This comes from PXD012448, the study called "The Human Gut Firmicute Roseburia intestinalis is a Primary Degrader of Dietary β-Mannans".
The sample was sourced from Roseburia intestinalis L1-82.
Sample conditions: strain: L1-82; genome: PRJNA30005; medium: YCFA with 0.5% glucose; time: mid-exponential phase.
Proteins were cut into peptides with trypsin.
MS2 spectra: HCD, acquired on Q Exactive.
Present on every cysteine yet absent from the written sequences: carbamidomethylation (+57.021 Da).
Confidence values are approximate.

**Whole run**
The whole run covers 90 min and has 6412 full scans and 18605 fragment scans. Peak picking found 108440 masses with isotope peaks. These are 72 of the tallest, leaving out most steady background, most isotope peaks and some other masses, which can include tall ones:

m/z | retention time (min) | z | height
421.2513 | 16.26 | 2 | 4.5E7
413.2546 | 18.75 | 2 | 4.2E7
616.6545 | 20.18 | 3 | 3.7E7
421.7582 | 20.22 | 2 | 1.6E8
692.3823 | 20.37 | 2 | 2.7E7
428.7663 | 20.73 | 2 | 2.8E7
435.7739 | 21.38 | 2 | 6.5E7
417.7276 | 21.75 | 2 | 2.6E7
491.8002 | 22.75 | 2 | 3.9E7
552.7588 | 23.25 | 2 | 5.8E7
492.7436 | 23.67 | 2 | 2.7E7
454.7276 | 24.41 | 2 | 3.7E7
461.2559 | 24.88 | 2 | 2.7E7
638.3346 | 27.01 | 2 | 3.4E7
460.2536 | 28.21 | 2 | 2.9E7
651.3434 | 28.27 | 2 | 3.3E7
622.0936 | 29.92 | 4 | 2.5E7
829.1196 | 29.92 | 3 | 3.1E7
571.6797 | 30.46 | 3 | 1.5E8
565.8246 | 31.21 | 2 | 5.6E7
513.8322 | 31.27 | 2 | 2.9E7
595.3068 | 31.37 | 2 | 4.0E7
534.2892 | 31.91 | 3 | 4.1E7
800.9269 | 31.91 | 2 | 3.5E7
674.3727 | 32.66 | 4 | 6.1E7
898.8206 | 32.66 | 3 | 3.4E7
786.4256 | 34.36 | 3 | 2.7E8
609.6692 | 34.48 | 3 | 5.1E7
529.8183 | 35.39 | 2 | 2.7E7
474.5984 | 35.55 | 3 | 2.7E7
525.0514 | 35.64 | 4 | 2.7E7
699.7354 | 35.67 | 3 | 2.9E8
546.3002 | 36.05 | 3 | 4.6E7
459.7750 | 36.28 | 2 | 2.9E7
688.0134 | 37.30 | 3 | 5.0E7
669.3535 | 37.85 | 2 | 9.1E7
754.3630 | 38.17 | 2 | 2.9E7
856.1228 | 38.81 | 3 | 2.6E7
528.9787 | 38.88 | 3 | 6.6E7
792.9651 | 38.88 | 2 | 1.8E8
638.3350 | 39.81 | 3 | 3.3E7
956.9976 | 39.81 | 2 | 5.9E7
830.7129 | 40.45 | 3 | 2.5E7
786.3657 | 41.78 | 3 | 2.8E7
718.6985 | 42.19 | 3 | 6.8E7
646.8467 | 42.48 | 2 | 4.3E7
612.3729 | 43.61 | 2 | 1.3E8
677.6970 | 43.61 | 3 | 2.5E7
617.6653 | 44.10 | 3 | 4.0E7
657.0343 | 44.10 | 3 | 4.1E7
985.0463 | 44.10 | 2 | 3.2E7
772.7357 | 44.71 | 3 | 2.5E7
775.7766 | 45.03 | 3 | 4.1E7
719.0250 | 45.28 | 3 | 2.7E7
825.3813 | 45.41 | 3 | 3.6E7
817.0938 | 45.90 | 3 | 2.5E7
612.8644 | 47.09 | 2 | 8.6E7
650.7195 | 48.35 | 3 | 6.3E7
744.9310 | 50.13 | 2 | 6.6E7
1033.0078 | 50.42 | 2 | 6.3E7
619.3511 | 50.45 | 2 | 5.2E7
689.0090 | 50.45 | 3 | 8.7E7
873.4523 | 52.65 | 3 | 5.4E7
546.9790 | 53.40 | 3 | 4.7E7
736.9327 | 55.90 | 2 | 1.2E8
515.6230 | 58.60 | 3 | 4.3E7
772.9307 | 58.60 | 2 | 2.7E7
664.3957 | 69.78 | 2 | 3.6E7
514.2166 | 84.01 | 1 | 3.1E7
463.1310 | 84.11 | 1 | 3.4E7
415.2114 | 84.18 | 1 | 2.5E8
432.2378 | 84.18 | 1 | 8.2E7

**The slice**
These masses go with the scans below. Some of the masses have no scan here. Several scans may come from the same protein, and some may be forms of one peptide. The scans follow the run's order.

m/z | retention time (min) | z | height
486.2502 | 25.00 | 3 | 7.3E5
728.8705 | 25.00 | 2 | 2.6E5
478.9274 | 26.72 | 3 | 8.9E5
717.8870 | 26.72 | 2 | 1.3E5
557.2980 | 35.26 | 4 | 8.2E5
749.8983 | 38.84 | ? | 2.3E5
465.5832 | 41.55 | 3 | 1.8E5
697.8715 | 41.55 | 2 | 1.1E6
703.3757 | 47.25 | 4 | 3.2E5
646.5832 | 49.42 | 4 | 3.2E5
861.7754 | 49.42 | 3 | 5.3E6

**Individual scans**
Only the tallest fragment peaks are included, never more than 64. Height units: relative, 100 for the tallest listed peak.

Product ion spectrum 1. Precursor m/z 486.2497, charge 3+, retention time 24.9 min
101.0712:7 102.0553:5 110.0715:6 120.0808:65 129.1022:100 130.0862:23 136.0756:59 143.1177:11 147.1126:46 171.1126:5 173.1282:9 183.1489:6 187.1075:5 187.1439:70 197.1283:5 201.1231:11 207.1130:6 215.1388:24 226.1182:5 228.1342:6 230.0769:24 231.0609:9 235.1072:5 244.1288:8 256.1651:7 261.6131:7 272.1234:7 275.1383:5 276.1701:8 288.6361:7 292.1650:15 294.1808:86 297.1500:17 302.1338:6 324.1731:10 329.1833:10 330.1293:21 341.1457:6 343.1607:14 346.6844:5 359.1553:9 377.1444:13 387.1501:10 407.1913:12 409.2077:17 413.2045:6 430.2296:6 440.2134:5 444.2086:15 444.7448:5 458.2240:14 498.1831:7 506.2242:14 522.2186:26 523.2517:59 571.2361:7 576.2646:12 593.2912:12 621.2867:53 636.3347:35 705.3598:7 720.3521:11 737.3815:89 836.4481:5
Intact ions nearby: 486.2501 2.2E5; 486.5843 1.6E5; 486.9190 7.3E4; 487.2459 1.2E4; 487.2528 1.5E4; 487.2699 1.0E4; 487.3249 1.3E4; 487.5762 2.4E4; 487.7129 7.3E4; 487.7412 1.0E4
Fragment matches: {"y1": 147.1126, "y2": 294.1808, "y3": 409.2077, "y4": 523.2517, "y5": 636.3347, "y6": 737.3815, "y7": 836.4481, "b2": 292.1650, "b3": 407.1913, "b4": 522.2186, "b4 2+": 261.6131, "b5": 621.2867, "b6": 720.3521, "y1-H2O": 129.1022, "y1-NH3": 130.0862, "y2-H2O": 276.1701, "y4-NH3": 506.2242, "b2-NH3": 275.1383, "a5": 593.2912, "int VT-CO": 173.1282, "int TI-CO": 187.1439, "int TI-H2O": 197.1283, "int VT": 201.1231, "int TI": 215.1388, "int IN": 228.1342, "int ND": 230.0769, "int DD": 231.0609, "int KD": 244.1288, "int TIN": 329.1833, "int DDV": 330.1293, "int IND": 343.1607, "int KDD": 359.1553, "int NDF": 377.1444, "int TIND": 444.2086, "int KDDV": 458.2240, "F immonium": 120.0808, "Y immonium": 136.0756}
Candidate sequences:
  YKDDVVTINDFK - confident
Protein: branched-chain-amino-acid transaminase (ilvE, C7GDU3)

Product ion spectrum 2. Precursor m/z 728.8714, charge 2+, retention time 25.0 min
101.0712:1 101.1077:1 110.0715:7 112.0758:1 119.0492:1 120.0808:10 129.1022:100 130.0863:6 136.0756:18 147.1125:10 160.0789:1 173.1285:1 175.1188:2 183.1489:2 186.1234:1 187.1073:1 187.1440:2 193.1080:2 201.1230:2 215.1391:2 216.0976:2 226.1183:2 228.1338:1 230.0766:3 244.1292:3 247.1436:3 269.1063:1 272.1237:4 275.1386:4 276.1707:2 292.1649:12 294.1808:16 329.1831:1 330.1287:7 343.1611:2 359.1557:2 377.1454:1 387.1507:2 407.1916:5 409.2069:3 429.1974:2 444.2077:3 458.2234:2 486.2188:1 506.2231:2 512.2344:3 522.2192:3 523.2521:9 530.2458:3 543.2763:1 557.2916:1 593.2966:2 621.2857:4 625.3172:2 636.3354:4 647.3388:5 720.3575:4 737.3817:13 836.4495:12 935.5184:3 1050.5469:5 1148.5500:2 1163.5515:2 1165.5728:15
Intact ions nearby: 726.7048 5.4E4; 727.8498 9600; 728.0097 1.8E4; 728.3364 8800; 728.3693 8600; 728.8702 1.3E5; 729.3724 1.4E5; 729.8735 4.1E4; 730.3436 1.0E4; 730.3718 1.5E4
Same neutral mass as scan 1, in a different charge state and at about the same time. Shared peaks include that scan's b6, y1, y2, y3, y4, y5, y6 and y7.
Fragment matches: {"y1": 147.1125, "y2": 294.1808, "y3": 409.2069, "y4": 523.2521, "y5": 636.3354, "y6": 737.3817, "y7": 836.4495, "y8": 935.5184, "y9": 1050.5469, "y10": 1165.5728, "y11 2+": 647.3388, "b2": 292.1649, "b3": 407.1916, "b4": 522.2192, "b5": 621.2857, "b6": 720.3575, "b10": 1163.5515, "y1-H2O": 129.1022, "y1-NH3": 130.0863, "y2-H2O": 276.1707, "y4-NH3": 506.2231, "y10-NH3": 1148.5500, "b2-NH3": 275.1386, "a5": 593.2966, "int VT-CO": 173.1285, "int TI-CO": 187.1440, "int VT": 201.1230, "int TI": 215.1391, "int IN": 228.1338, "int ND": 230.0766, "int KD": 244.1292, "int TIN": 329.1831, "int DDV": 330.1287, "int IND": 343.1611, "int KDD": 359.1557, "int NDF": 377.1454, "int DDVV": 429.1974, "int TIND": 444.2077, "int KDDV": 458.2234, "K immonium": 101.1077, "F immonium": 120.0808, "Y immonium": 136.0756}
Candidate sequences:
  YKDDVVTINDFK - confident
Protein: branched-chain-amino-acid transaminase (ilvE, C7GDU3)

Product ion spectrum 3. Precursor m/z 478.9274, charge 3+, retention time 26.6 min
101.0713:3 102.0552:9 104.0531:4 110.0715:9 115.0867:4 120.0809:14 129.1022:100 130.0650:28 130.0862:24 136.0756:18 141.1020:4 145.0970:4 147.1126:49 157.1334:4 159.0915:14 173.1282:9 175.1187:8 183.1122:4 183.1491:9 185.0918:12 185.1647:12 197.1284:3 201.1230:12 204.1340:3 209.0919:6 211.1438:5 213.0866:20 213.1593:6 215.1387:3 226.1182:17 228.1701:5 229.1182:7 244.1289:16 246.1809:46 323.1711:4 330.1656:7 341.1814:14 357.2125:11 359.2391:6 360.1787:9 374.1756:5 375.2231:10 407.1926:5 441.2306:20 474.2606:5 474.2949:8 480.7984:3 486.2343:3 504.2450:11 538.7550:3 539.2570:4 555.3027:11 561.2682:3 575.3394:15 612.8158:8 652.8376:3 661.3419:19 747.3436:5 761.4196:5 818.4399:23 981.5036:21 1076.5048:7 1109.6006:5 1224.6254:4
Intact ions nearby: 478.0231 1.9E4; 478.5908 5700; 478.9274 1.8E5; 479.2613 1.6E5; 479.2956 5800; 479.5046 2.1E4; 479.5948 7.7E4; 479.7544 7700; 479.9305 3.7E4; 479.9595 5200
Fragment matches: {"y1": 147.1126, "y2": 246.1809, "y3": 375.2231, "y4": 474.2949, "y5": 575.3394, "y6": 761.4196, "y7": 818.4399, "y8": 981.5036, "y9": 1109.6006, "y9 2+": 555.3027, "y10": 1224.6254, "y10 2+": 612.8158, "y11 2+": 661.3419, "y11 3+": 441.2306, "b2": 211.1438, "y1-H2O": 129.1022, "y1-NH3": 130.0862, "y2-H2O": 228.1701, "y3-H2O": 357.2125, "a2": 183.1491, "int TV-CO": 173.1282, "int TV-H2O": 183.1122, "int PD-CO": 185.0918, "int TV": 201.1230, "int PD": 213.0866, "int VE": 229.1182, "int DK": 244.1289, "int TVE": 330.1656, "int PDK": 341.1814, "int DKY": 407.1926, "int PDKY": 504.2450, "int PDKYG": 561.2682, "int PDKYGW": 747.3436, "E immonium": 102.0552, "Y immonium": 136.0756, "W immonium": 159.0915}
Candidate sequences:
  LPDKYGWTVEVK - confident
Protein: branched-chain-amino-acid transaminase (ilvE, C7GDU3)

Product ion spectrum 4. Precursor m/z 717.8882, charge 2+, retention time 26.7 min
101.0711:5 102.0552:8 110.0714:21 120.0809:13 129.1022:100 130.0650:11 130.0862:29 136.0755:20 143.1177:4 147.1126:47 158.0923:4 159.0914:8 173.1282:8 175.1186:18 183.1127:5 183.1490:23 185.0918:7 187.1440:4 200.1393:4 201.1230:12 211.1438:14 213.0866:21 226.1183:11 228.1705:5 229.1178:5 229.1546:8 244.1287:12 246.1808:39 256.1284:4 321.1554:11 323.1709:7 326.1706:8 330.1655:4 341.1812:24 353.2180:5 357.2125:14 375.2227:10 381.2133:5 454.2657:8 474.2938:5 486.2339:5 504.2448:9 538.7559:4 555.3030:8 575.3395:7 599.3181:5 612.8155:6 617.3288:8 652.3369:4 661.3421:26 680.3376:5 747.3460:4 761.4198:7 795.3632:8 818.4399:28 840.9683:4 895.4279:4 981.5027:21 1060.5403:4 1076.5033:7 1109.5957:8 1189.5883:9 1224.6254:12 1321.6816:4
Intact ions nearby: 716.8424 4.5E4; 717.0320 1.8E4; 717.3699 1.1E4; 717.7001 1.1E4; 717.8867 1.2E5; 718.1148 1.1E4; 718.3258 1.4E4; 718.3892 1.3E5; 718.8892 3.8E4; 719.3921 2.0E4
The same neutral mass as scan 3, in a different charge state and at about the same time. Shared peaks include scan 3's y6, y7, y8, y9, y9 2+, y10, y10 2+ and y11 2+.
Fragment matches: {"y1": 147.1126, "y2": 246.1808, "y3": 375.2227, "y4": 474.2938, "y5": 575.3395, "y6": 761.4198, "y6 2+": 381.2133, "y7": 818.4399, "y8": 981.5027, "y9": 1109.5957, "y9 2+": 555.3030, "y10": 1224.6254, "y10 2+": 612.8155, "y11": 1321.6816, "y11 2+": 661.3421, "b2": 211.1438, "b3": 326.1706, "b4": 454.2657, "b5": 617.3288, "b9": 1060.5403, "b10": 1189.5883, "y1-H2O": 129.1022, "y1-NH3": 130.0862, "y2-H2O": 228.1705, "y2-NH3": 229.1546, "y3-H2O": 357.2125, "y11-H2O 2+": 652.3369, "b5-H2O": 599.3181, "a2": 183.1490, "int TV-CO": 173.1282, "int TV-H2O": 183.1127, "int PD-CO": 185.0918, "int TV": 201.1230, "int PD": 213.0866, "int VE": 229.1178, "int DK": 244.1287, "int TVE": 330.1655, "int PDK": 341.1812, "int PDKY": 504.2448, "int PDKYGW": 747.3460, "E immonium": 102.0552, "Y immonium": 136.0755, "W immonium": 159.0914}
Candidate sequences:
  LPDKYGWTVEVK - confident
Protein: branched-chain-amino-acid transaminase (ilvE, C7GDU3)

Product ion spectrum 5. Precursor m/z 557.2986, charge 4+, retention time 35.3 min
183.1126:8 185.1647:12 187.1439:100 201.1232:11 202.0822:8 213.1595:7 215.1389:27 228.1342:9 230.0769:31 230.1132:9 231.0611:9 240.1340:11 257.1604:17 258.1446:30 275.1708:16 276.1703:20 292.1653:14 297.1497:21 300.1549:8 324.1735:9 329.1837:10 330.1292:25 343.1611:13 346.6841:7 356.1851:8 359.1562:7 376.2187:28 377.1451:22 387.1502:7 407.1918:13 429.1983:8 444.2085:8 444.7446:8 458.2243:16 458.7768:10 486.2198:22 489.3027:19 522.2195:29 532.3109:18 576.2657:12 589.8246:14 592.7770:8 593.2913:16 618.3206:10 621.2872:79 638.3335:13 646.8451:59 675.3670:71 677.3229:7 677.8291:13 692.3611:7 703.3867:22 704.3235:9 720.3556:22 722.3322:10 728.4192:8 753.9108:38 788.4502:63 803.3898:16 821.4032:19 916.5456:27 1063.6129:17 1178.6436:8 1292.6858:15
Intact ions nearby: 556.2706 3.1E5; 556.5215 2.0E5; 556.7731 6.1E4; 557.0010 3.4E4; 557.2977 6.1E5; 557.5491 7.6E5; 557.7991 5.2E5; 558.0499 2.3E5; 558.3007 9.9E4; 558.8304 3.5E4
Compared with scan 2, the neutral mass is about 769.44 Da heavier. Shared peaks include that scan's b2, b3, b4, b5 and b6. Moved by the same mass: that scan's y1 to 916.5456 (y8 here), y2 to 1063.6129 (y9 here), y3 to 1178.6436 (y10 here), y4 to 1292.6858 (y11 here).
Fragment matches: {"y2": 275.1708, "y3": 376.2187, "y4": 489.3027, "y6": 675.3670, "y7": 788.4502, "y8": 916.5456, "y8 2+": 458.7768, "y9": 1063.6129, "y9 2+": 532.3109, "y10": 1178.6436, "y10 2+": 589.8246, "y11": 1292.6858, "y11 2+": 646.8451, "y12 2+": 703.3867, "y13 2+": 753.9108, "b2": 292.1653, "b3": 407.1918, "b4": 522.2195, "b5": 621.2872, "b6": 720.3556, "b7": 821.4032, "y2-H2O": 257.1604, "y2-NH3": 258.1446, "y6-H2O 2+": 329.1837, "y11-NH3 2+": 638.3335, "b7-H2O": 803.3898, "a5": 593.2913, "a6": 692.3611, "int VT-H2O": 183.1126, "int TI-CO": 187.1439, "int VT": 201.1232, "int ND-CO": 202.0822, "int TI": 215.1389, "int IN": 228.1342, "int ND": 230.0769, "int TQ": 230.1132, "int DD": 231.0611, "int FK": 276.1703, "int IGE": 300.1549, "int DDV": 330.1292, "int IND": 343.1611, "int KDD": 359.1562, "int NDF": 377.1451, "int DDVV": 429.1983, "int TIND": 444.2085, "int KDDV": 458.2243}
Candidate sequences:
  YKDDVVTINDFKIGELTQK - confident
Protein: branched-chain-amino-acid transaminase (ilvE, C7GDU3)

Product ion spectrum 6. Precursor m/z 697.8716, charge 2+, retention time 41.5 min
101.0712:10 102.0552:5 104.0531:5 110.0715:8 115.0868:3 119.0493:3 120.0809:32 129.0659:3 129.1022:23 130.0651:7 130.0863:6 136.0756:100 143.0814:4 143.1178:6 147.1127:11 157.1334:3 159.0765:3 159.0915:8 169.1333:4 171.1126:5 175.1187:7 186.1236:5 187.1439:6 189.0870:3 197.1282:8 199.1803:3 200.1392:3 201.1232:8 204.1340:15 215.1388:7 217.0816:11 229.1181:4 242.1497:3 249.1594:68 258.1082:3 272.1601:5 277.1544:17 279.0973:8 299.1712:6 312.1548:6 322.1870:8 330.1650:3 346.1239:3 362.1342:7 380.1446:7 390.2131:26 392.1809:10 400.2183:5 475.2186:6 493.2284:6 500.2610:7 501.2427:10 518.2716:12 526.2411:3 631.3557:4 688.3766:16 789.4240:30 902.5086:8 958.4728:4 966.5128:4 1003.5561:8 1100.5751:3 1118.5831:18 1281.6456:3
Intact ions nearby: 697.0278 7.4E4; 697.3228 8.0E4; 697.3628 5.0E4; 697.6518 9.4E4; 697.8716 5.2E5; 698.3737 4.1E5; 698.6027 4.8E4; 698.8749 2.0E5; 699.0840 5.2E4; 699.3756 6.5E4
Fragment matches: {"y1": 147.1127, "y2": 204.1340, "y3": 390.2131, "y4": 518.2716, "y5": 631.3557, "y6": 688.3766, "y7": 789.4240, "y8": 902.5086, "y9": 1003.5561, "y10": 1118.5831, "y11": 1281.6456, "b2": 277.1544, "b3": 392.1809, "b4": 493.2284, "y1-H2O": 129.1022, "y1-NH3": 130.0863, "y2-H2O": 186.1236, "y4-H2O": 500.2610, "y4-NH3": 501.2427, "y10-H2O": 1100.5751, "b4-H2O": 475.2186, "a2": 249.1594, "int GI-CO": 143.1178, "int TG": 159.0765, "int GI": 171.1126, "int TL-CO": 187.1439, "int DT-CO": 189.0870, "int TL-H2O": 197.1282, "int TL": 215.1388, "int DT": 217.0816, "int IQ": 242.1497, "int LTG": 272.1601, "int YD": 279.0973, "int GIQ": 299.1712, "int DTL-H2O": 312.1548, "int DTL": 330.1650, "int YDT-H2O": 362.1342, "int YDT": 380.1446, "int TGIQ": 400.2183, "Q immonium": 101.0712, "Y immonium": 136.0756, "W immonium": 159.0915}
Candidate sequences:
  LYDTLTGIQWGK - confident
Protein: branched-chain-amino-acid transaminase (ilvE, C7GDU3)

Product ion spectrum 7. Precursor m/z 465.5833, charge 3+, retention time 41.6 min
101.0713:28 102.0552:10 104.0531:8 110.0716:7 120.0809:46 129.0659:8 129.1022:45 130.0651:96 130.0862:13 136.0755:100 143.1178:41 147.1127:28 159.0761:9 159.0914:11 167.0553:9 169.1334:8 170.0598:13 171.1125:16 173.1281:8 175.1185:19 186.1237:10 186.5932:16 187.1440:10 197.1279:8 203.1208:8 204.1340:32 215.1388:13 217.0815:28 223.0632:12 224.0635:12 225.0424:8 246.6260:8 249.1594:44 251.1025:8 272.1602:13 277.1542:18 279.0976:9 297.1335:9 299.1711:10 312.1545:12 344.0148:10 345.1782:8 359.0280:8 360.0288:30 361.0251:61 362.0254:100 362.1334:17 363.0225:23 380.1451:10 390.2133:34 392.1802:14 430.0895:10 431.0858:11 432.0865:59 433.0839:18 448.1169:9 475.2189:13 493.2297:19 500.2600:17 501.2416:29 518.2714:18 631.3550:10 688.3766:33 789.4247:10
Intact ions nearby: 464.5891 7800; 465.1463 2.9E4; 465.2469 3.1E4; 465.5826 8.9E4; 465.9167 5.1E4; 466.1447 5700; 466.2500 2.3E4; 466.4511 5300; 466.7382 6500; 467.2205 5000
Same neutral mass as scan 6, in a different charge state and at about the same time. The peaks in common include that scan's b4, y1, y2, y3, y4, y5, y6 and y7.
Fragment matches: {"y1": 147.1127, "y2": 204.1340, "y3": 390.2133, "y4": 518.2714, "y5": 631.3550, "y6": 688.3766, "y7": 789.4247, "b2": 277.1542, "b3": 392.1802, "b4": 493.2297, "y1-H2O": 129.1022, "y1-NH3": 130.0862, "y2-H2O": 186.1237, "y4-H2O": 500.2600, "y4-NH3": 501.2416, "b4-H2O": 475.2189, "a2": 249.1594, "int LTG": 272.1602, "int GIQ": 299.1711, "int YDT-H2O": 362.1334, "int YDT": 380.1451, "Q immonium": 101.0713, "Y immonium": 136.0755, "W immonium": 159.0914}
Candidate sequences:
  LYDTLTGIQWGK - confident
Protein: branched-chain-amino-acid transaminase (ilvE, C7GDU3)

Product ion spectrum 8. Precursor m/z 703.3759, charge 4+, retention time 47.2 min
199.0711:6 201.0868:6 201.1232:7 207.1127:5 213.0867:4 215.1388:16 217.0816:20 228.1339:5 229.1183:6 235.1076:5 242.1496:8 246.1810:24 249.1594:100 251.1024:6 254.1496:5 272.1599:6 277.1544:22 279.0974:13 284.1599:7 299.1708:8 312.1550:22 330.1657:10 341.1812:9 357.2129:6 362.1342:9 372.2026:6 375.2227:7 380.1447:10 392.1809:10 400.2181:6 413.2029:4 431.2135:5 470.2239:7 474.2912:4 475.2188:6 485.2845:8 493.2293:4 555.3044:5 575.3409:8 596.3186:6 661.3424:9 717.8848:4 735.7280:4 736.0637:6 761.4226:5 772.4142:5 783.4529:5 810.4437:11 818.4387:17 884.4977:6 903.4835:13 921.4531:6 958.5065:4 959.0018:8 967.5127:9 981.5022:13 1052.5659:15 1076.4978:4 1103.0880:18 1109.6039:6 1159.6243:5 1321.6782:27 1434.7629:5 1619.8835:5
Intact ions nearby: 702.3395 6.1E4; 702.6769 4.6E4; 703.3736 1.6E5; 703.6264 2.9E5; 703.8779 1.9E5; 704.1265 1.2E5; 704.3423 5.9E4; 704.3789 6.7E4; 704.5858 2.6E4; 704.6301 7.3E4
Against scan 4, this peptide measures about 1375.71 Da heavier. The peaks in common include scan 4's y5, y6, y7, y8, y9, y9 2+, y11 and y11 2+.
Fragment matches: {"y2": 246.1810, "y3": 375.2227, "y4": 474.2912, "y5": 575.3409, "y6": 761.4226, "y7": 818.4387, "y8": 981.5022, "y9": 1109.6039, "y9 2+": 555.3044, "y11": 1321.6782, "y11 2+": 661.3424, "y12": 1434.7629, "y12 2+": 717.8848, "y14": 1619.8835, "y14 2+": 810.4437, "y15 2+": 903.4835, "y16 2+": 967.5127, "y18 2+": 1052.5659, "y19 2+": 1103.0880, "y19 3+": 735.7280, "y20 2+": 1159.6243, "b2": 277.1544, "b3": 392.1809, "b4": 493.2293, "y3-H2O": 357.2129, "y16-H2O 2+": 958.5065, "y16-NH3 2+": 959.0018, "b4-H2O": 475.2188, "a2": 249.1594, "int DT-H2O": 199.0711, "int TV": 201.1232, "int PD": 213.0867, "int TL": 215.1388, "int DT": 217.0816, "int VE": 229.1183, "int IQ": 242.1496, "int YD-CO": 251.1024, "int LTG-H2O": 254.1496, "int LTG": 272.1599, "int YD": 279.0974, "int GIQ": 299.1708, "int DTL-H2O": 312.1550, "int DTL": 330.1657, "int PDK": 341.1812, "int YDT-H2O": 362.1342, "int WGK": 372.2026, "int YDT": 380.1447, "int TGIQ": 400.2181, "int DTLT": 431.2135, "int WGKL": 485.2845, "y19 3+ iso1": 736.0637}
Candidate sequences:
  LYDTLTGIQWGKLPDKYGWTVEVK - confident
Protein: branched-chain-amino-acid transaminase (ilvE, C7GDU3)

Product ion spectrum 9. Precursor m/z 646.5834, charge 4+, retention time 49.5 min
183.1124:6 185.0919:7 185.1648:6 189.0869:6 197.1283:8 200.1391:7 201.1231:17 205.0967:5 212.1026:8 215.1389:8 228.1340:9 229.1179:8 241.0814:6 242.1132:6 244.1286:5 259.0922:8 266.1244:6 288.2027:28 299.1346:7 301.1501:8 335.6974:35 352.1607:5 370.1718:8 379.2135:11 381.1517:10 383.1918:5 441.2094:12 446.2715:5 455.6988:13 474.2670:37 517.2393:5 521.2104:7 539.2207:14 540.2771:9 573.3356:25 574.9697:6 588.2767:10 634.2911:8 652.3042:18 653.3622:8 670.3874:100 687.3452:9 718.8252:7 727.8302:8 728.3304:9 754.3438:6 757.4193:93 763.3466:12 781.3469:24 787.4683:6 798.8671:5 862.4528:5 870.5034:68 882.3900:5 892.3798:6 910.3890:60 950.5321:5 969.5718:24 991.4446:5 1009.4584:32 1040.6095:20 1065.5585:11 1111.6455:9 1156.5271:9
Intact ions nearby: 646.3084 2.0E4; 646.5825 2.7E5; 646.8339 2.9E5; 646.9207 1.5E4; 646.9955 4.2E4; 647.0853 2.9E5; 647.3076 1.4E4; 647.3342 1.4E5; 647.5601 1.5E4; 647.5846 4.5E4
Fragment matches: {"y2": 288.2027, "y4": 474.2670, "y5": 573.3356, "y6": 670.3874, "y6 2+": 335.6974, "y7": 757.4193, "y7 2+": 379.2135, "y8": 870.5034, "y9": 969.5718, "y10": 1040.6095, "y11": 1111.6455, "b3": 266.1244, "b4": 381.1517, "b6": 539.2207, "b7": 652.3042, "b8": 781.3469, "b9": 910.3890, "b9 2+": 455.6988, "b10": 1009.4584, "b11": 1156.5271, "y6-NH3": 653.3622, "b6-H2O": 521.2104, "b7-H2O": 634.2911, "b9-H2O": 892.3798, "b10-H2O": 991.4446, "b15-H2O 2+": 727.8302, "b17-H2O 2+": 798.8671, "a9": 882.3900, "int IS-H2O": 183.1124, "int SP": 185.0919, "int PV": 197.1283, "int IS": 201.1231, "int FG": 205.0967, "int TL": 215.1389, "int EV": 229.1179, "int EE-H2O": 241.0814, "int TAA": 244.1286, "int EE": 259.0922, "int GTAA": 301.1501, "int PVGE": 383.1918, "b15-H2O 2+ iso1": 728.3304}
Candidate sequences:
  AGHDGTLEEVFGTGTAAVISPVGELR - confident
Protein: branched-chain-amino-acid transaminase (ilvE, C7GDU3)

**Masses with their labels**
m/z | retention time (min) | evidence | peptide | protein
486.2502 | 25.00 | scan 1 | YKDDVVTINDFK | ilvE
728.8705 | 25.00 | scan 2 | YKDDVVTINDFK | ilvE
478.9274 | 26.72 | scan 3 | LPDKYGWTVEVK | ilvE
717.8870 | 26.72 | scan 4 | LPDKYGWTVEVK | ilvE
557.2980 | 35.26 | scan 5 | YKDDVVTINDFKIGELTQK | ilvE
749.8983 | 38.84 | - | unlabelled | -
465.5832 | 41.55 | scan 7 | LYDTLTGIQWGK | ilvE
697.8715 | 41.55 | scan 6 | LYDTLTGIQWGK | ilvE
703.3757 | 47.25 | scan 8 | LYDTLTGIQWGKLPDKYGWTVEVK | ilvE
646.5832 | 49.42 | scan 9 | AGHDGTLEEVFGTGTAAVISPVGELR | ilvE
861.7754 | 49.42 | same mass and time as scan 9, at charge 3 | AGHDGTLEEVFGTGTAAVISPVGELR | ilvE

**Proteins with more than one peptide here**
- Scans 1, 2, 3, 4, 5, 6, 7, 8 and 9: 6 peptides of branched-chain-amino-acid transaminase (ilvE, C7GDU3). These scans cover residues 319-387 of its 387 residues.